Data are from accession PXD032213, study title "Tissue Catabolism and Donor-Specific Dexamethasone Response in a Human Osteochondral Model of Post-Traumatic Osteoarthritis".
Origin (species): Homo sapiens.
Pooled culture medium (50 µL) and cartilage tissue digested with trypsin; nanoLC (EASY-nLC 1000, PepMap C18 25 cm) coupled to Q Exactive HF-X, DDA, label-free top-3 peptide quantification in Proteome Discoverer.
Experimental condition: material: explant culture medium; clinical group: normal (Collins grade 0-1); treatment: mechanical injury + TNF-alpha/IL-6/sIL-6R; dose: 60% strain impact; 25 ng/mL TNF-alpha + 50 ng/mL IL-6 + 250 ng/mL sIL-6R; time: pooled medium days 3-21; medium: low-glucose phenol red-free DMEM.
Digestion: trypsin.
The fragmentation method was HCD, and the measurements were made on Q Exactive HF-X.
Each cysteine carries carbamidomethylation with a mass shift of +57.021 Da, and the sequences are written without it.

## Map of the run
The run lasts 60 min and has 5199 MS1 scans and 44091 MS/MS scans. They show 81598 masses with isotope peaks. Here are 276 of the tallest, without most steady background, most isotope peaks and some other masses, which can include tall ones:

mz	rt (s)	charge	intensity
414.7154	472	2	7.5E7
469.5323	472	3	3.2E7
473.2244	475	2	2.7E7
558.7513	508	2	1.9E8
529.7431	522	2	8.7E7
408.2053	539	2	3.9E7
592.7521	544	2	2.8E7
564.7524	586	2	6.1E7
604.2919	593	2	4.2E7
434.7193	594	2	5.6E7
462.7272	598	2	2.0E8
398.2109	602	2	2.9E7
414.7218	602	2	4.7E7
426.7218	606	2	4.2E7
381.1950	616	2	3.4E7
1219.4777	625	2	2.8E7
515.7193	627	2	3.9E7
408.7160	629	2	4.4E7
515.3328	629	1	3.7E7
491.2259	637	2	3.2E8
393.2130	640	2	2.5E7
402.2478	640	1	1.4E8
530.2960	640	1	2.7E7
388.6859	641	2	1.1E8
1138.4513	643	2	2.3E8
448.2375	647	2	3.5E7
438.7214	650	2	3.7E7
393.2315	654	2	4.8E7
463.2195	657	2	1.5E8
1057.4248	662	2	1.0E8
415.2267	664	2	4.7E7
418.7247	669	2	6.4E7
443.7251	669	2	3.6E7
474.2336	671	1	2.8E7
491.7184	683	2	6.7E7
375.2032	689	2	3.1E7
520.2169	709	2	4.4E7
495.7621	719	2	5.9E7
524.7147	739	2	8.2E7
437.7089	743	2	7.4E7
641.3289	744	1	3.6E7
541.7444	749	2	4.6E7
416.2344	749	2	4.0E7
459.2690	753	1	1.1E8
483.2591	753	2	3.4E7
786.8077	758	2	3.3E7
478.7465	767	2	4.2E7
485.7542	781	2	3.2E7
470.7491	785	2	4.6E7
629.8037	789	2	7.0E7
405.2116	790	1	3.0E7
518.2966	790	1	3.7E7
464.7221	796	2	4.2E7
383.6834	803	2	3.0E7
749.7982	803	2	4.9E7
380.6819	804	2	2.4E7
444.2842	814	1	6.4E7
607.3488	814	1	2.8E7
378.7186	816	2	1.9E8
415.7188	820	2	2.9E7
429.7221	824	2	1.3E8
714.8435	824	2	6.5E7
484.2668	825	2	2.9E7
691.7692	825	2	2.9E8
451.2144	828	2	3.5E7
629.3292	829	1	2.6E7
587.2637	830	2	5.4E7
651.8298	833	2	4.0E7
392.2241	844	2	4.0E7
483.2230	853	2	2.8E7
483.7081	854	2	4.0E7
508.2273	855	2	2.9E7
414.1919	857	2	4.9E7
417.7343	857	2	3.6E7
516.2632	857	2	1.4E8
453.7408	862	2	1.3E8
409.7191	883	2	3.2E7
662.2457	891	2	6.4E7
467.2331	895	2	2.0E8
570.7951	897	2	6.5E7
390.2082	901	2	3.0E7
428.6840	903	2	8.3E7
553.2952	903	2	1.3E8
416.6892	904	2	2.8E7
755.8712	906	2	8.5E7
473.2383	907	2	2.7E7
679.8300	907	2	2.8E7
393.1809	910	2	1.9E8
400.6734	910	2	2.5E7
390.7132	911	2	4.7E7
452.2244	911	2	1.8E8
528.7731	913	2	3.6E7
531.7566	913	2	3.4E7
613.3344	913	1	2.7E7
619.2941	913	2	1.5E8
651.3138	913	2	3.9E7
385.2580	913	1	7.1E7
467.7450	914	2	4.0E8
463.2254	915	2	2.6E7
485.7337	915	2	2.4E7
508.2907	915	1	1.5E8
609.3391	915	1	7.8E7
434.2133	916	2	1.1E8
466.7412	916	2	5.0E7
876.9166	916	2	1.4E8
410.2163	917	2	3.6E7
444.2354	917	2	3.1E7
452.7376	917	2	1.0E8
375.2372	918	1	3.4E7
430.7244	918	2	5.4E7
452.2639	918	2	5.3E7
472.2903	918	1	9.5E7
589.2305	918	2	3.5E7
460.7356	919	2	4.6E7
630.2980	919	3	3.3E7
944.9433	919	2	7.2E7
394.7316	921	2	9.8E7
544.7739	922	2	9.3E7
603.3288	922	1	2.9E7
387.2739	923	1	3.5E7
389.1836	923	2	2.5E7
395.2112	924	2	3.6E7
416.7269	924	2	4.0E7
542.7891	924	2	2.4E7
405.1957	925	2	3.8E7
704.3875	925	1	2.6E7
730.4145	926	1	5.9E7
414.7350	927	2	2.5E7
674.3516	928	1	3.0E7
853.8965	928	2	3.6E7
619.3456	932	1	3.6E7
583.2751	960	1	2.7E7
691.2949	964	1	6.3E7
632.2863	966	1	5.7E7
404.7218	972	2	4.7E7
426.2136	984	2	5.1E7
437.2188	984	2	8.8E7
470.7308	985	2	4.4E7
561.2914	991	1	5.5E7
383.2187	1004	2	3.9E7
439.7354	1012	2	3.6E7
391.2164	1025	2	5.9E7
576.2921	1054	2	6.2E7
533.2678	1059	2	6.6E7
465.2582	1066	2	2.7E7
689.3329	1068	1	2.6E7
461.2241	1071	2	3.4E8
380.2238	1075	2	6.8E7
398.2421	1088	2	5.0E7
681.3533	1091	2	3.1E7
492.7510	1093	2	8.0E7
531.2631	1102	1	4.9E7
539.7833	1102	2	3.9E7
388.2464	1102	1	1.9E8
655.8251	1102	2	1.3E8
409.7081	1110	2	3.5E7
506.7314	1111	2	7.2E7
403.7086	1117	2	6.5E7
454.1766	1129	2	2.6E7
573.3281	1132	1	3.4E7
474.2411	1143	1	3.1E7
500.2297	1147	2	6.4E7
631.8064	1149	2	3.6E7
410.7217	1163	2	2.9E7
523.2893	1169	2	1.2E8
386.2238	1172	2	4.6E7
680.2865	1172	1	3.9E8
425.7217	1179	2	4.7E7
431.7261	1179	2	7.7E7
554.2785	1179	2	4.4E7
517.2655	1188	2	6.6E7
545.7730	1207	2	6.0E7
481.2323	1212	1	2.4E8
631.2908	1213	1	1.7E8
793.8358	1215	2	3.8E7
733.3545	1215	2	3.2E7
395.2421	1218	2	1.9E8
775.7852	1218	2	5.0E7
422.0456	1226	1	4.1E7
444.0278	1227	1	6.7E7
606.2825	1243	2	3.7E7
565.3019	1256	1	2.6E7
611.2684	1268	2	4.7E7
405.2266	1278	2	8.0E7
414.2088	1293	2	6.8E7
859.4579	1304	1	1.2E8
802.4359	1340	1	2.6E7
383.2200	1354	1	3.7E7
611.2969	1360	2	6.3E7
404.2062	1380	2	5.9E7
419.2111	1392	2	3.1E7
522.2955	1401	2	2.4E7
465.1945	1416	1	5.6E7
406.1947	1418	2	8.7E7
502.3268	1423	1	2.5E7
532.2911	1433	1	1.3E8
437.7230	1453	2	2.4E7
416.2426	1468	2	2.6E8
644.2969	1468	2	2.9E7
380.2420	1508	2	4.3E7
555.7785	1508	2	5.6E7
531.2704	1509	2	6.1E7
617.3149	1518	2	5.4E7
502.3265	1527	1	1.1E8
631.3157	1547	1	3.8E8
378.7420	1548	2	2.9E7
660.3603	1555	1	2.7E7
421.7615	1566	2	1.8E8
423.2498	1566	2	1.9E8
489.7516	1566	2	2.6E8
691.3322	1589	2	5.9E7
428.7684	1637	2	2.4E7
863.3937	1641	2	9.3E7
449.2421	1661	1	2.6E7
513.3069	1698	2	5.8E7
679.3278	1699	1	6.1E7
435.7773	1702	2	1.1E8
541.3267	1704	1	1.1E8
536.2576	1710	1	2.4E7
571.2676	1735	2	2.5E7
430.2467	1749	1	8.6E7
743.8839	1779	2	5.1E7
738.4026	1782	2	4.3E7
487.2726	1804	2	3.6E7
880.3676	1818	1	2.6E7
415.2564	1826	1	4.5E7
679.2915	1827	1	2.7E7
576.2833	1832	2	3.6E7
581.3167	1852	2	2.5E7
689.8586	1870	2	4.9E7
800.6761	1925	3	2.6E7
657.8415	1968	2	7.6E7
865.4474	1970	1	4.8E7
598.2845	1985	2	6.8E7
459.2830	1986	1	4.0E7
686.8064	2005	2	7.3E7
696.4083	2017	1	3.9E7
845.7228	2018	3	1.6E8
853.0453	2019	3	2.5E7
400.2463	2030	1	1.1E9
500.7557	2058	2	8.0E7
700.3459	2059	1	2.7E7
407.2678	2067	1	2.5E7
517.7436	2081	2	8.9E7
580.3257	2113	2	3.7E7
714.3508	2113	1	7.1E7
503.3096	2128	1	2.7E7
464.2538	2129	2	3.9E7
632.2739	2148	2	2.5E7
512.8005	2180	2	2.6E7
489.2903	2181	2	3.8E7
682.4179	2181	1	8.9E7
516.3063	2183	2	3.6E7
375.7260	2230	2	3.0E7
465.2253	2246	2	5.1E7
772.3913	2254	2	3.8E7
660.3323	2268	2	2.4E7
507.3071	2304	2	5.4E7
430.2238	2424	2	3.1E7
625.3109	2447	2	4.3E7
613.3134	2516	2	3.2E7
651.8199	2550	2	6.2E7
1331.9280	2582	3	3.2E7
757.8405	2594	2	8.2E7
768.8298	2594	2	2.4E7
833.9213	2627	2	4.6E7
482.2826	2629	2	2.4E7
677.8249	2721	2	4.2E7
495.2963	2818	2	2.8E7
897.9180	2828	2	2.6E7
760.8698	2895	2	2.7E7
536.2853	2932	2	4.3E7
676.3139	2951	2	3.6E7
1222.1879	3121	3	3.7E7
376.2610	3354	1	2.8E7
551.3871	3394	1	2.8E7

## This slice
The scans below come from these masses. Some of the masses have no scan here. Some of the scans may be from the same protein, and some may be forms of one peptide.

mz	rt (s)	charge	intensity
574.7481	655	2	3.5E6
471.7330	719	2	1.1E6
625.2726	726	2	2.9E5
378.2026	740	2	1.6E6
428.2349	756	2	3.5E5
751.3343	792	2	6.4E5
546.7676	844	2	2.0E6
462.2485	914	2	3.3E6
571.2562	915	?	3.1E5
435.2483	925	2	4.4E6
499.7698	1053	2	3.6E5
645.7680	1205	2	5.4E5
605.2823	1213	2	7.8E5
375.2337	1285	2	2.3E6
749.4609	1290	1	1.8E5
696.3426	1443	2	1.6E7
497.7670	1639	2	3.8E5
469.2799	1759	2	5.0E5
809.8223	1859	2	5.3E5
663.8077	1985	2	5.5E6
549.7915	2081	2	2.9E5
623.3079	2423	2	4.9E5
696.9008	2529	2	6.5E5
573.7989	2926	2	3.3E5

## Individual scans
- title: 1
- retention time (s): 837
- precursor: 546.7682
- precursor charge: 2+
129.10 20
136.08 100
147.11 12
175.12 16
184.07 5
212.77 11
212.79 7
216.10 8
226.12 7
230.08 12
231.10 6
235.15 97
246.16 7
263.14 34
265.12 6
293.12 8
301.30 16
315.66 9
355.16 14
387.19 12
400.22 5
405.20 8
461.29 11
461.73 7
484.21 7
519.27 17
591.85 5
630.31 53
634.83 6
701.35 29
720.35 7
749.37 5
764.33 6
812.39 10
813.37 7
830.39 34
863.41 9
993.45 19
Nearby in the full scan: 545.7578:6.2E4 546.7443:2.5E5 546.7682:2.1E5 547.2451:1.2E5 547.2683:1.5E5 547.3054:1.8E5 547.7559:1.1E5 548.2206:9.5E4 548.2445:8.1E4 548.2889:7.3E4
Best candidate: VYEAPQEEK, probability 0.99
Peak labels: 136.08 immonium Y; 235.15 a2; 630.31 y5; 830.39 y7; 263.14 b2; 701.35 y6; 129.10 y1-H2O; 993.45 y8; 355.16 int PQE; 387.19 y3-H2O; 147.11 y1; 812.39 y7-H2O; 315.66 y5++; 293.12 int YE; 405.20 y3; 813.37 y7-NH3; 484.21 int PQEE; 226.12 int PQ; 265.12 int YE-CO

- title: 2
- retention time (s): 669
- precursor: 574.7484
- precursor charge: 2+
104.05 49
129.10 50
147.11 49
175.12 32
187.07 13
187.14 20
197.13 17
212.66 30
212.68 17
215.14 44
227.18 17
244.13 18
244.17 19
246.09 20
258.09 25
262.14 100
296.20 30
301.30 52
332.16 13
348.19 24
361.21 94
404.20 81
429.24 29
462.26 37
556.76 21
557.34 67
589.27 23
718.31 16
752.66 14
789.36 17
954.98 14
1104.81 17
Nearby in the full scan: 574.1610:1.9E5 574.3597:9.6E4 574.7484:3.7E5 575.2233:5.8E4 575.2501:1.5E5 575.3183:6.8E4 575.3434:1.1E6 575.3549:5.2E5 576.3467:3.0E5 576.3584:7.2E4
Best candidate: MGGNAEGQPCK, probability 0.99
Peak labels: 404.20 y3; 129.10 y1-H2O; 147.11 y1; 104.05 immonium M; 589.27 y5; 246.09 b3; 789.36 y7; 718.31 y6

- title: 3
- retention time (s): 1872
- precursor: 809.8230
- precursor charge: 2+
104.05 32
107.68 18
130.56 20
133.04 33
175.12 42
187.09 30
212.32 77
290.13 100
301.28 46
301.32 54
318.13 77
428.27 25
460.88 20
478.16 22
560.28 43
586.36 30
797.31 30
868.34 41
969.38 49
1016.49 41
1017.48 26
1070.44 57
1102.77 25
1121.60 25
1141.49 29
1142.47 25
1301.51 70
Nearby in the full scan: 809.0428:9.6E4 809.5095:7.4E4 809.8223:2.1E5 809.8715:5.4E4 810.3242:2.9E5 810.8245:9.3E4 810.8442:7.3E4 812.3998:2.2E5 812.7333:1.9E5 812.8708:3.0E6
Best candidate: MWCATTANYDDDR, probability 0.99
Peak labels: 290.13 a2; 318.13 b2; 1301.51 y11; 1070.44 y9; 969.38 y8; 175.12 y1; 868.34 y7; 133.04 immonium C(cam); 104.05 immonium M; 797.31 y6; 1141.49 y10; 478.16 b3

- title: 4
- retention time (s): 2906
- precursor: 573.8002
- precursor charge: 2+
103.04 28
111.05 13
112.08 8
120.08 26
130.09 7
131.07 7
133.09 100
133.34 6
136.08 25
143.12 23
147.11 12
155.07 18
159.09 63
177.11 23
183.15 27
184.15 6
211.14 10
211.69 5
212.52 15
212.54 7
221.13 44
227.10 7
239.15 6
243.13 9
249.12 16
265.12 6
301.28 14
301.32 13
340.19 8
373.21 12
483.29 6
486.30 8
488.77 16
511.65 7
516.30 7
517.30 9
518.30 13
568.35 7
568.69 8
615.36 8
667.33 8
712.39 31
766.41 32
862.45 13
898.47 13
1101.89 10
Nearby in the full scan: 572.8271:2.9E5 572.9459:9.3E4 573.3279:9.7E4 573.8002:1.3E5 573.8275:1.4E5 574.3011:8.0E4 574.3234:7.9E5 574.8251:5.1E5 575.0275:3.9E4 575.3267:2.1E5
Best candidate: TFWPELPEK, probability 0.99
Peak labels: 159.09 immonium W; 221.13 a2; 712.39 y6; 120.08 immonium F; 249.12 b2; 898.47 y7; 147.11 y1; 373.21 y3; 340.19 int PEL; 486.30 y4; 130.09 y1-NH3

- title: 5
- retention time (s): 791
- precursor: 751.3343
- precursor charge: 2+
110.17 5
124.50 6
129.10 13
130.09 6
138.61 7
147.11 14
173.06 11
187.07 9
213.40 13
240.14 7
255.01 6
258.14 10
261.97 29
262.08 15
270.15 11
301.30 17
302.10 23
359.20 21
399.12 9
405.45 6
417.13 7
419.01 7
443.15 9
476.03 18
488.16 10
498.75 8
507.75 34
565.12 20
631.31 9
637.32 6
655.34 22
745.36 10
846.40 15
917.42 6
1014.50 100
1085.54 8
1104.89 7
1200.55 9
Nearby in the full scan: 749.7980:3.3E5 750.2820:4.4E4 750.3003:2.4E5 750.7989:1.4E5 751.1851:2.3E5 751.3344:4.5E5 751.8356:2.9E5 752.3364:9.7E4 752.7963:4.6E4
Best candidate: DGEDAPATNSNAPSR, probability 0.99
Peak labels: 1014.50 y10; 507.75 y10++; 302.10 b3; 359.20 y3; 846.40 y8; 270.15 int PAT; 173.06 b2; 488.16 b5; 745.36 y7; 187.07 int GE; 1200.55 y12; 631.31 y6; 399.12 b4-H2O; 498.75 y10-H2O++; 1085.54 y11; 417.13 b4; 240.14 int APA

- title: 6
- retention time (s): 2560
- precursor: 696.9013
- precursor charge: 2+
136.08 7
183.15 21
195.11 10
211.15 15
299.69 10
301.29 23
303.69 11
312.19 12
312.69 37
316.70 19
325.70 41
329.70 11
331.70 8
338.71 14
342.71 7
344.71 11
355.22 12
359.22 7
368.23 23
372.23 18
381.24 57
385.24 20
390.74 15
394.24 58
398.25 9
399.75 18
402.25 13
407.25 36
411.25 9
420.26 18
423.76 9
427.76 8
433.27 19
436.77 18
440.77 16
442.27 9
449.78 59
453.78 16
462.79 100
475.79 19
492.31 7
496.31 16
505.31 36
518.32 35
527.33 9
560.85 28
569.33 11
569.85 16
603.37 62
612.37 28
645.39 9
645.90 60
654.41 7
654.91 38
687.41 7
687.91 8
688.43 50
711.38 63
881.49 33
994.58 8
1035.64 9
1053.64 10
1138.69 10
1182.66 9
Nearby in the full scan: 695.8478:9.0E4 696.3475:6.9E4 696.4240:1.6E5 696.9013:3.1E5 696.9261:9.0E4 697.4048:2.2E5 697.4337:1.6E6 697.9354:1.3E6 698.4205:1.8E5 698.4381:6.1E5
Best candidate: PLTSLGLPPDVQR, probability 0.80
Peak labels: 711.38 y6; 881.49 y8; 183.15 a2; 211.15 b2; 402.25 y3; 312.19 b3; 569.33 b6; 1182.66 y11; 994.58 y9

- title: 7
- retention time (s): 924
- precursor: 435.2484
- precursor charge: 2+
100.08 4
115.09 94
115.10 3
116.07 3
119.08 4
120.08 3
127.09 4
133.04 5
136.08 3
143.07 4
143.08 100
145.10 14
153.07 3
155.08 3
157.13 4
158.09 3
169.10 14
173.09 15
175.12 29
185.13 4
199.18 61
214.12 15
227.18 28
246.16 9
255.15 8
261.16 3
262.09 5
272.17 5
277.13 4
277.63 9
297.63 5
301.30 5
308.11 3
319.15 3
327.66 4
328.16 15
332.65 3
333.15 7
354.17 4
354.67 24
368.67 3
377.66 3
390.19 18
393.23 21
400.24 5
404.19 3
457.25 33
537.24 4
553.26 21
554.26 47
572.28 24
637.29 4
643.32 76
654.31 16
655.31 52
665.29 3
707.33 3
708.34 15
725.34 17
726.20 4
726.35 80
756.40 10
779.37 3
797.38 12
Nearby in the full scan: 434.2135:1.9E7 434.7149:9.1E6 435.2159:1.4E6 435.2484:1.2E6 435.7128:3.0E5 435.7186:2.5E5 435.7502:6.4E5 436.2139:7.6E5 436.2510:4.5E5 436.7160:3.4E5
Best candidate: ILAN(+0.98)GGAPR, probability 0.99
Peak labels: 643.32 y7; 199.18 a2; 457.25 y5; 175.12 y1; 227.18 b2; 572.28 y6; 756.40 y8; 255.15 y2-NH3; 400.24 y4; 272.17 y2; 158.09 y1-NH3

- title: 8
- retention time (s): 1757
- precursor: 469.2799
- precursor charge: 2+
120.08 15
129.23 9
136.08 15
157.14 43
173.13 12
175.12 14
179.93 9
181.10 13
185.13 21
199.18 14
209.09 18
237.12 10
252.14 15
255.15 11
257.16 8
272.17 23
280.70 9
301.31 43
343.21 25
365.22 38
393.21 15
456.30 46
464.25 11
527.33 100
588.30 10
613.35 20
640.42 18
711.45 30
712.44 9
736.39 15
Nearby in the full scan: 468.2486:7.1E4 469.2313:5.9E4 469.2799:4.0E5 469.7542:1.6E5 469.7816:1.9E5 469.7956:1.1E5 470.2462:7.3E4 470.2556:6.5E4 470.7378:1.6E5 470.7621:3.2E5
Best candidate: EPAIALAPR, probability 0.99
Peak labels: 527.33 y5; 456.30 y4; 157.14 int AI-CO; 711.45 y7; 343.21 y3; 272.17 y2; 185.13 int AI; 640.42 y6; 209.09 b2-H2O; 393.21 b4-H2O; 175.12 y1; 464.25 b5-H2O; 255.15 y2-NH3

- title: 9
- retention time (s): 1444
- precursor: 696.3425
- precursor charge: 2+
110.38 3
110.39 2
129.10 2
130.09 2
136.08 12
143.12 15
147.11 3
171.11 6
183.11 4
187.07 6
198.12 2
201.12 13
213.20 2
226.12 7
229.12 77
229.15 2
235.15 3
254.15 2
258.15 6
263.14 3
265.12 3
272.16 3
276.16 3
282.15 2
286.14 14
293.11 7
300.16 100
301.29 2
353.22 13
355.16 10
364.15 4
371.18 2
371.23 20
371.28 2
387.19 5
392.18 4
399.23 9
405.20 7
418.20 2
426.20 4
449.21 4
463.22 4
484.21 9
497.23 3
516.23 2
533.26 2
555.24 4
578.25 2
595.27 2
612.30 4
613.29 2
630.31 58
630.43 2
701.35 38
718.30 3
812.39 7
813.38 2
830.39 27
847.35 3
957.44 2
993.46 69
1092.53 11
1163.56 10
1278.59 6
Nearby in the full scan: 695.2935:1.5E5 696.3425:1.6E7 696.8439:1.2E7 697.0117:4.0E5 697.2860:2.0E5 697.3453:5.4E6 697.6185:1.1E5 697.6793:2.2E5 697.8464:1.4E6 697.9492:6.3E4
Relative to scan 1, this peptide measures about 299.15 Da heavier. Recurring here: scan 1's y1, y3, y5, y6, y7 and y8.
Best candidate: IDAVYEAPQEEK, probability 0.99
Peak labels: 300.16 b3; 229.12 b2; 993.46 y8; 630.31 y5; 701.35 y6; 830.39 y7; 371.23 a4; 143.12 int AV-CO; 286.14 int DAV; 201.12 a2; 136.08 immonium Y; 1092.53 y9; 1163.56 y10; 355.16 int PQE; 399.23 b4; 484.21 int PQEE; 812.39 y7-H2O; 293.11 int YE; 226.12 int PQ; 405.20 y3; 187.07 int DA; 1278.59 y11; 171.11 int AV; 258.15 y2-H2O; 387.19 y3-H2O; 364.15 int YEA; 612.30 y5-H2O; 463.22 int AVYE; 426.20 int EAPQ; 449.21 int DAVY; 392.18 int VYE; 276.16 y2; 263.14 int VY; 497.23 y8++; 235.15 int VY-CO; 265.12 int YE-CO; 147.11 y1; 272.16 a3; 282.15 b3-H2O; 516.23 y4-NH3; 130.09 y1-NH3; 533.26 y4; 129.10 y1-H2O; 198.12 int PQ-CO

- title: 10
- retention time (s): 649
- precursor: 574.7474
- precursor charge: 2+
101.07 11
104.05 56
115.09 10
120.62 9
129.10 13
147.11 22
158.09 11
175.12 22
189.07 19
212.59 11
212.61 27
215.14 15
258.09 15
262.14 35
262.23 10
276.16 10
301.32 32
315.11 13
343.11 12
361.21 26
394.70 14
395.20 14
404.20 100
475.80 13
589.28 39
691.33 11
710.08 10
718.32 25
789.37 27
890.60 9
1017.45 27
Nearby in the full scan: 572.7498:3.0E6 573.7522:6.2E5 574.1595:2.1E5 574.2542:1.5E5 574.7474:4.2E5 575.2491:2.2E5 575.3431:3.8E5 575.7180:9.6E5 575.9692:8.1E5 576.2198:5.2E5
The same precursor as scan 2 and at about the same time. The peaks in common include that scan's y1, y3, y5, y6 and y7.
Best candidate: MGGNAEGQPCK, probability 0.99
Peak labels: 404.20 y3; 104.05 immonium M; 589.28 y5; 1017.45 y10; 789.37 y7; 718.32 y6; 147.11 y1; 189.07 b2; 258.09 int PC; 129.10 y1-H2O; 343.11 b4-NH3; 101.07 immonium Q

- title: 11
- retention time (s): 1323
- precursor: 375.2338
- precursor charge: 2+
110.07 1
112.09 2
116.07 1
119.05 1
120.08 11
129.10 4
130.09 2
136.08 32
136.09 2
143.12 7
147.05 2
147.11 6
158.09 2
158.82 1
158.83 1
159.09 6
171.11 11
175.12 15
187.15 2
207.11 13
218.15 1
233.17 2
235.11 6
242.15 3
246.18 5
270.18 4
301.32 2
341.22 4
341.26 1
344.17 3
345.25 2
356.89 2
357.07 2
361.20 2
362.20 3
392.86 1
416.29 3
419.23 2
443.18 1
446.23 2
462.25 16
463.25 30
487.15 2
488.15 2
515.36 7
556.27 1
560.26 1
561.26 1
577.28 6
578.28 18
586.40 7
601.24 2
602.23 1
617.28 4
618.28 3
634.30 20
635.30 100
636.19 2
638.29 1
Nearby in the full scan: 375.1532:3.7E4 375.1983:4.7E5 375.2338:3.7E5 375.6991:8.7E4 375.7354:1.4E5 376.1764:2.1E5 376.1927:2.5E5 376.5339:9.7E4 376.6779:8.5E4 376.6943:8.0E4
Best candidate: LGVAYVK, probability 0.90
Peak labels: 136.08 immonium Y; 171.11 b2; 143.12 a2; 147.11 y1; 246.18 y2; 129.10 y1-H2O; 270.18 b3; 341.22 b4; 130.09 y1-NH3

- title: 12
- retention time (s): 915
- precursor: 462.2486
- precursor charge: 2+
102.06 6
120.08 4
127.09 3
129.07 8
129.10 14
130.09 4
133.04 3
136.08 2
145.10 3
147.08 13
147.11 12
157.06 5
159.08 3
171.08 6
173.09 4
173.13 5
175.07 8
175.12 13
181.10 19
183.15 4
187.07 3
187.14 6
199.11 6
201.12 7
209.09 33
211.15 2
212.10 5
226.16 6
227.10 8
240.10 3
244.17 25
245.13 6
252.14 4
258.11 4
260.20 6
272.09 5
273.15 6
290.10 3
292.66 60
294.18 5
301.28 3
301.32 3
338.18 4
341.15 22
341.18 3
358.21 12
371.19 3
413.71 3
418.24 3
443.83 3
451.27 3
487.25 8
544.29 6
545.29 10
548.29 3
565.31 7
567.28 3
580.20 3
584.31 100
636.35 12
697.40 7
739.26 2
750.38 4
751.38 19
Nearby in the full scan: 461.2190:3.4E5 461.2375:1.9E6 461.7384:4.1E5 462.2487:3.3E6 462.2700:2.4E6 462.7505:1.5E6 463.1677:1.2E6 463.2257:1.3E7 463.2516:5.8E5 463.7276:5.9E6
Best candidate: EPIPENPK, probability 0.99
Peak labels: 584.31 y5; 292.66 y5++; 209.09 b2-H2O; 244.17 y2; 341.15 int PEN; 129.10 y1-H2O; 147.11 y1; 358.21 y3; 227.10 b2; 487.25 y4; 697.40 y6; 199.11 a2; 102.06 a1; 226.16 y2-H2O; 212.10 int NP; 130.09 y1-NH3; 183.15 int PI-CO; 567.28 y5-NH3; 341.18 y3-NH3; 211.15 int PI
Apparently also in the isolation window: SSDANLYR, charge 2, m/z 463.23; its peaks: 175.07 b2; 175.12 y1; 290.10 b3; 338.18 y2; 451.27 y3; 565.31 y4; 636.35 y5; 751.38 y6

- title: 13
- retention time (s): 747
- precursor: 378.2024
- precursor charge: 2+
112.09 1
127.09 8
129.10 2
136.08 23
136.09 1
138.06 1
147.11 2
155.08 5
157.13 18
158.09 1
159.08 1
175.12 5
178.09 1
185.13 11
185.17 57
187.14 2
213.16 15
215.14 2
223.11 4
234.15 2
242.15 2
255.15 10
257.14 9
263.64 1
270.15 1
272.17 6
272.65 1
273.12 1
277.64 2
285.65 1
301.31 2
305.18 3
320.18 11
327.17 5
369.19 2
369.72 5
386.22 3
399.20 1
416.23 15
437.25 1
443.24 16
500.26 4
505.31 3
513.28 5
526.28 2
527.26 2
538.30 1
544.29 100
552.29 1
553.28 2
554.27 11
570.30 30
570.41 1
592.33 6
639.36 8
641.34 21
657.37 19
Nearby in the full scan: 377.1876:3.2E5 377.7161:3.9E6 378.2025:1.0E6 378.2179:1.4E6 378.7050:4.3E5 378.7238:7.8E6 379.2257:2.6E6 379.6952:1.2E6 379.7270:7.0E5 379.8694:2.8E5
Best candidate: YSSLASK, probability 0.90
Peak labels: 136.08 immonium Y; 592.33 y6; 223.11 a2; 305.18 y3; 505.31 y5; 234.15 y2; 129.10 y1-H2O; 147.11 y1

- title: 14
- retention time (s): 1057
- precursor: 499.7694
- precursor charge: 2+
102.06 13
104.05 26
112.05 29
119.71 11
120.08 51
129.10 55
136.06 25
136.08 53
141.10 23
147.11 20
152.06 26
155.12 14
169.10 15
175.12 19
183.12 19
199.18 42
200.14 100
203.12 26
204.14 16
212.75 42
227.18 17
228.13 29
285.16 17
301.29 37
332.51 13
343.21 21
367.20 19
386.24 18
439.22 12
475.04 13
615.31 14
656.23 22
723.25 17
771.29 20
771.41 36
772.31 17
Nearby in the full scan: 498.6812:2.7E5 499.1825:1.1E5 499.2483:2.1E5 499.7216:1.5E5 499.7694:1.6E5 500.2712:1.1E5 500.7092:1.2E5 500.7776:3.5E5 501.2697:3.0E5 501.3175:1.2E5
Best candidate: NIGVDNPAAK, probability 0.75
Peak labels: 200.14 a2; 129.10 y1-H2O; 771.41 y8; 228.13 b2; 147.11 y1; 367.20 b4-NH3; 386.24 y4; 285.16 b3; 615.31 y6

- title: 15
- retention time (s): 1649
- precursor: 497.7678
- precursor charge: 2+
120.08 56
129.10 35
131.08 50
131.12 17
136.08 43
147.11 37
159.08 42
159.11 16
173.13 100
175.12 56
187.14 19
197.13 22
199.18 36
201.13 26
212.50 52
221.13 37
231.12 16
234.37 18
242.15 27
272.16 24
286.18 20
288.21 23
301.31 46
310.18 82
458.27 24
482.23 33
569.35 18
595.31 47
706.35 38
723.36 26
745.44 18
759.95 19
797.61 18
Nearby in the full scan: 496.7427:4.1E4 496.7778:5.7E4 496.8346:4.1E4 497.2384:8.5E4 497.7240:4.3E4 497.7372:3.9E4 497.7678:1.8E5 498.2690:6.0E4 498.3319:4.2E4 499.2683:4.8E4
Best candidate: SAIQLGN(+0.98)YK, probability 0.98
Peak labels: 310.18 y2; 131.08 a2; 595.31 y5; 136.08 immonium Y; 159.08 b2; 706.35 y6-NH3; 147.11 y1; 129.10 y1-H2O; 482.23 y4; 723.36 y6; 272.16 b3

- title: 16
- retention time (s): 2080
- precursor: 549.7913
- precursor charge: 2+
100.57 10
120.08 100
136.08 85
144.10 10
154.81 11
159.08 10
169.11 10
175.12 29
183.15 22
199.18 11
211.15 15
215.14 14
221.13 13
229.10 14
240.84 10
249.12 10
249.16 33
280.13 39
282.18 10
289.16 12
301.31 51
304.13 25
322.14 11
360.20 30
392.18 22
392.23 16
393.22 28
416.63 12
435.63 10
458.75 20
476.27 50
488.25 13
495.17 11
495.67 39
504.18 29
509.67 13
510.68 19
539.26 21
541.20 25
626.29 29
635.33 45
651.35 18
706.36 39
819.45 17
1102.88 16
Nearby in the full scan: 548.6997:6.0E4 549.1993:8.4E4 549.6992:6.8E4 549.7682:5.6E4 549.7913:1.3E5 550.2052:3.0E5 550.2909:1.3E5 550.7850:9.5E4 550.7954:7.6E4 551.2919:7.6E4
Best candidate: (-17.03)-QAPLAFQAGGR, probability 0.99
Peak labels: 120.08 immonium F; 635.33 y6; 706.36 y7; 280.13 b3; 360.20 y4; 175.12 y1; 393.22 b4; 458.75 y9++; 819.45 y8; 488.25 y5; 289.16 y3; 282.18 int APL

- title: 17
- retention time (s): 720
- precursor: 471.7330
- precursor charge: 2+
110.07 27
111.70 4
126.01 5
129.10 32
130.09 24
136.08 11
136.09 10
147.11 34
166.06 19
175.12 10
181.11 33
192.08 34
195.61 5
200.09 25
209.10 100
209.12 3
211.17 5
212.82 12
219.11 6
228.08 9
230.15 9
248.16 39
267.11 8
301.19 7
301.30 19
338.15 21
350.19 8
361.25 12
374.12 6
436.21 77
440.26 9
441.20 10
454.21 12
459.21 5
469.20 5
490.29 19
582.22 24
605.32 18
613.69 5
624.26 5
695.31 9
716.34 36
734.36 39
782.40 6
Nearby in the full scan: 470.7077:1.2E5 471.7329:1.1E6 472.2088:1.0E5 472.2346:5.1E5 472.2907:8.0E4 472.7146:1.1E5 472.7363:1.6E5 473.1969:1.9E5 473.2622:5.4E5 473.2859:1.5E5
Best candidate: AHEN(+0.98)EITK, probability 0.99
Peak labels: 209.10 b2; 436.21 y7++; 734.36 y6; 248.16 y2; 716.34 y6-H2O; 147.11 y1; 181.11 a2; 129.10 y1-H2O; 110.07 immonium H; 130.09 y1-NH3; 582.22 b5; 338.15 b3; 490.29 y4; 605.32 y5; 361.25 y3; 695.31 b6; 230.15 y2-H2O; 267.11 int HE; 374.12 int EN(+0.98)E; 459.21 int N(+0.98)EIT

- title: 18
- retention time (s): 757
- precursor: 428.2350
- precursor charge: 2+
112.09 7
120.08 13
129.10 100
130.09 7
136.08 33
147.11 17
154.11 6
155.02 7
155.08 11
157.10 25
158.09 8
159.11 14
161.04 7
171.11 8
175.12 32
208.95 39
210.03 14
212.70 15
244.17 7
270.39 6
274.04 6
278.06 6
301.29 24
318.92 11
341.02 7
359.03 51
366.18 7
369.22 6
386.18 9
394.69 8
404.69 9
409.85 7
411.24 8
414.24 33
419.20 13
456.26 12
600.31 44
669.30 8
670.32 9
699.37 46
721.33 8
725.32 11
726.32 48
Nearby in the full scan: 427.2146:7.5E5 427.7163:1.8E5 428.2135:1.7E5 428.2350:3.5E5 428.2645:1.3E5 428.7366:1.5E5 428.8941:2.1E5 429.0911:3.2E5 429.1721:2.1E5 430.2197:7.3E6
Best candidate: GVVGEP(+15.99)GPK, probability 0.75
Peak labels: 129.10 a2; 699.37 y7; 600.31 y6; 414.24 y4; 157.10 b2; 147.11 y1; 244.17 y2; 130.09 y1-NH3

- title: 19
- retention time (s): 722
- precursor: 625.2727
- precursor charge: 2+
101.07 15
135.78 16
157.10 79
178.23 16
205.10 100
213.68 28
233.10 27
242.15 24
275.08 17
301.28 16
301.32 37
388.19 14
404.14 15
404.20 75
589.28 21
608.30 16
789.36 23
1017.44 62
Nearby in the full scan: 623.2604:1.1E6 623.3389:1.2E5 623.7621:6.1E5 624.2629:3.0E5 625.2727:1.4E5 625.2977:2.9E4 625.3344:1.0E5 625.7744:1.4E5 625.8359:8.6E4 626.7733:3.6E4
Compared with scan 2, this peptide measures about 101.05 Da heavier. Shared peaks include scan 2's y3, y5 and y7.
Best candidate: TMGGNAEGQPCK, probability 0.90
Peak labels: 205.10 a2; 404.20 y3; 1017.44 y10; 233.10 b2; 789.36 y7; 589.28 y5; 101.07 immonium Q

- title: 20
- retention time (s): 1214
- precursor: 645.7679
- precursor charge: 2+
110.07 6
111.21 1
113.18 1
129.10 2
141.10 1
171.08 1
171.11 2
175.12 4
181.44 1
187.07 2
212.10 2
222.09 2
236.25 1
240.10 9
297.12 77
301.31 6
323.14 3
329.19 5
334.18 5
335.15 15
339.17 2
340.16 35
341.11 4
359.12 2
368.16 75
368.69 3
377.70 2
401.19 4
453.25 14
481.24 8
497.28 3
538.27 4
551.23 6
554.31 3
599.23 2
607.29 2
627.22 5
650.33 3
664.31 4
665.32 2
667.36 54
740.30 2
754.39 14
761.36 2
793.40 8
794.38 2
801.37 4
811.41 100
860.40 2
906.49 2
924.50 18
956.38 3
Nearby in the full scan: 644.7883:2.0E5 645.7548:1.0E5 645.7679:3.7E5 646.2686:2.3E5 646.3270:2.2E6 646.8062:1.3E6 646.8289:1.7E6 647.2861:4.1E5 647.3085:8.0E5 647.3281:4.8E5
Best candidate: SN(-17.03)SSMHITDCR, probability 0.35
Peak labels: 335.15 y2; 110.07 immonium H; 551.23 y4; 627.22 b6; 401.19 y6++; 801.37 y6; 664.31 y5; 175.12 y1; 341.11 b4-H2O; 956.38 b9; 599.23 a6; 740.30 b7; 359.12 b4

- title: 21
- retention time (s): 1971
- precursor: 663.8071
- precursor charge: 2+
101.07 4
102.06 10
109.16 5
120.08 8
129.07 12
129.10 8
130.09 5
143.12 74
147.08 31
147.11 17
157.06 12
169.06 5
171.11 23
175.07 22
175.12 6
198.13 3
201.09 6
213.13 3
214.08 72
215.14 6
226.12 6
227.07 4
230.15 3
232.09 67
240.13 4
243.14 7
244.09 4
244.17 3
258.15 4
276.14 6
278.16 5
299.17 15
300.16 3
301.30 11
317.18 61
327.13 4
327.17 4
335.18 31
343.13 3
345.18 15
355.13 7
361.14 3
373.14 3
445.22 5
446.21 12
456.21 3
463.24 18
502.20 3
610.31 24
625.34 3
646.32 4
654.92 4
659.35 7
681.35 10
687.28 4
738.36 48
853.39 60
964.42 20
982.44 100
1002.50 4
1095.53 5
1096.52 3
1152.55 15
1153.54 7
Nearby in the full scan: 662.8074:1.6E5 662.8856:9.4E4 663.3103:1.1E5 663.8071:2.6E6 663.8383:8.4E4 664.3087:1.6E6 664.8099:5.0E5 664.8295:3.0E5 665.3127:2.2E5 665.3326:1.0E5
Best candidate: SSGIEN(+0.98)GAFQGMK, probability 0.99
Peak labels: 982.44 y9; 143.12 int GI-CO; 214.08 b3-H2O; 232.09 b3; 317.18 a4; 853.39 y8; 738.36 y7; 335.18 y3; 147.08 a2; 610.31 y5; 171.11 int GI; 175.07 b2; 964.42 y9-H2O; 463.24 y4; 147.11 y1; 1152.55 y11; 345.18 b4; 129.07 int GA; 446.21 y4-NH3; 157.06 b2-H2O; 681.35 y6; 102.06 immonium E; 129.10 y1-H2O; 120.08 immonium F; 243.14 int IE; 215.14 int IE-CO; 276.14 int FQ; 130.09 y1-NH3; 278.16 y2; 445.22 y4-H2O; 1095.53 y10; 258.15 int SGI; 327.17 b4-H2O; 101.07 immonium Q; 244.09 int N(+0.98)GA; 240.13 int SGI-H2O; 456.21 b5-H2O; 300.16 int GIE; 373.14 int EN(+0.98)GA

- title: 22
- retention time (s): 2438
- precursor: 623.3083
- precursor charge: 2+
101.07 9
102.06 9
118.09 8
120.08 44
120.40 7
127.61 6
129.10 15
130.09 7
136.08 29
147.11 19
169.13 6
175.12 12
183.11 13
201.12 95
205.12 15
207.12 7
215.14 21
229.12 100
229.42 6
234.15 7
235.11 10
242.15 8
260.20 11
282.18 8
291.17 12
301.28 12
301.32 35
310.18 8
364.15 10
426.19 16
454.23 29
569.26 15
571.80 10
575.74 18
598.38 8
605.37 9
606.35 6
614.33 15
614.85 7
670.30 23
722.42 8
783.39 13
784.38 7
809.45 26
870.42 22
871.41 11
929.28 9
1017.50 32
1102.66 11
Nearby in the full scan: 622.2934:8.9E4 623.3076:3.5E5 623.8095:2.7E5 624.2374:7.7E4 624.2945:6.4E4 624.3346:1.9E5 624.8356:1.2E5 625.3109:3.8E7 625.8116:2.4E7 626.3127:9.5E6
Best candidate: VEFSLTDYGSK, probability 0.99
Peak labels: 229.12 b2; 201.12 a2; 120.08 immonium F; 1017.50 y9; 454.23 y4; 136.08 immonium Y; 670.30 y6; 870.42 y8; 215.14 int LT; 147.11 y1; 129.10 y1-H2O; 569.26 y5; 783.39 y7; 291.17 y3; 235.11 int FS; 364.15 int EFS; 102.06 immonium E; 234.15 y2; 207.12 int FS-CO; 130.09 y1-NH3

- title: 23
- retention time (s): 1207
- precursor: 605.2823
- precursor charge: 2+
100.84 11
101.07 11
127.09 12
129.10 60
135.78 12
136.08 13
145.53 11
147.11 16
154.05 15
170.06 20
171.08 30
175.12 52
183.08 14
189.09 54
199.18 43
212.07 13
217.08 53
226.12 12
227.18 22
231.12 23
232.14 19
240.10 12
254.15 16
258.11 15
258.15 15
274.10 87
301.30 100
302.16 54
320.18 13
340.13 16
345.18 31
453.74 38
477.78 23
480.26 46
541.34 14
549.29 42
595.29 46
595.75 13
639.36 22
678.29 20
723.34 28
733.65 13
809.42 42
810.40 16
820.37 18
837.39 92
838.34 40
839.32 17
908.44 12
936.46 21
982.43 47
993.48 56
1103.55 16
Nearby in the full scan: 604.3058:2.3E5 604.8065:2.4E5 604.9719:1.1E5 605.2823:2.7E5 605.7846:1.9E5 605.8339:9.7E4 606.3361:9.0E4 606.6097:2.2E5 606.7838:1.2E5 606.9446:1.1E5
Best candidate: SEGVNQDTFGR, probability 0.99
Peak labels: 837.39 y7; 274.10 b3; 993.48 y9; 189.09 a2; 217.08 b2; 175.12 y1; 480.26 y4; 595.29 y5; 723.34 y6; 936.46 y8; 232.14 y2; 820.37 y7-NH3; 101.07 immonium Q

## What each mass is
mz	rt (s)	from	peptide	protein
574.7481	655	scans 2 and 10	MGGNAEGQPCK	MMP2
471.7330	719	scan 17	AHEN(+0.98)EITK	DCN
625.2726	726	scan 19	TMGGNAEGQPCK	MMP2
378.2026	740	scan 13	YSSLASK	FNDC1
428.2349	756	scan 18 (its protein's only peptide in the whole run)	GVVGEP(+15.99)GPK (uncertain)	COL9A1, if the peptide is right (rests on one peptide)
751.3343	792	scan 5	DGEDAPATNSNAPSR	FNDC1
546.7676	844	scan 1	VYEAPQEEK	MMP2
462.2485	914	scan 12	EPIPENPK	FNDC1
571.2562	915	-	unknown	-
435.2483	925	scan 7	ILAN(+0.98)GGAPR	FNDC1
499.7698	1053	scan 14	NIGVDNPAAK (uncertain)	CCT2, if the peptide is right
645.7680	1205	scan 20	SN(-17.03)SSMHITDCR (only a guess)	RNASE1, if the peptide is right
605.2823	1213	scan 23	SEGVNQDTFGR	COL6A3
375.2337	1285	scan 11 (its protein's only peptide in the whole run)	LGVAYVK	ADAM20 (rests on one peptide)
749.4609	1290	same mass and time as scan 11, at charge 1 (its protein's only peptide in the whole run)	LGVAYVK	ADAM20 (rests on one peptide)
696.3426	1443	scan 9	IDAVYEAPQEEK	MMP2
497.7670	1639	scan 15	SAIQLGN(+0.98)YK	DCN
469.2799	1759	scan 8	EPAIALAPR	FNDC1
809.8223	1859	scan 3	MWCATTANYDDDR	MMP2
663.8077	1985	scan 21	SSGIEN(+0.98)GAFQGMK	DCN
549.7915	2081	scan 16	(-17.03)-QAPLAFQAGGR	CSPG4
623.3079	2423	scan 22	VEFSLTDYGSK	COL6A3
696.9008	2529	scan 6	PLTSLGLPPDVQR (uncertain)	MMP2, if the peptide is right
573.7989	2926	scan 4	TFWPELPEK	MMP2

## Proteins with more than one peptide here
- Scans 1, 2, 3, 4, 9, 10 and 19: 6 peptides of 72 kDa type IV collagenase (MMP2, P08253). These scans cover residues 281-292, 373-385 and 511-531 of its 660 residues. Scan 6 may belong here too.
- Scans 5, 7, 8, 12 and 13: 5 peptides of Fibronectin type III domain-containing protein 1 (FNDC1, Q4ZHG4). These scans cover residues 513-521, 746-760, 923-930, 942-948 and 1225-1233 of its 1894 residues.
- Scans 15, 17 and 21: 3 peptides of Decorin (DCN, P07585). These scans cover residues 157-164, 188-200 and 351-359 of its 359 residues.
- Scans 22 and 23: 2 peptides of Collagen alpha-3(VI) chain (COL6A3, P12111). These scans cover residues 2410-2420 and 2685-2695 of its 3177 residues.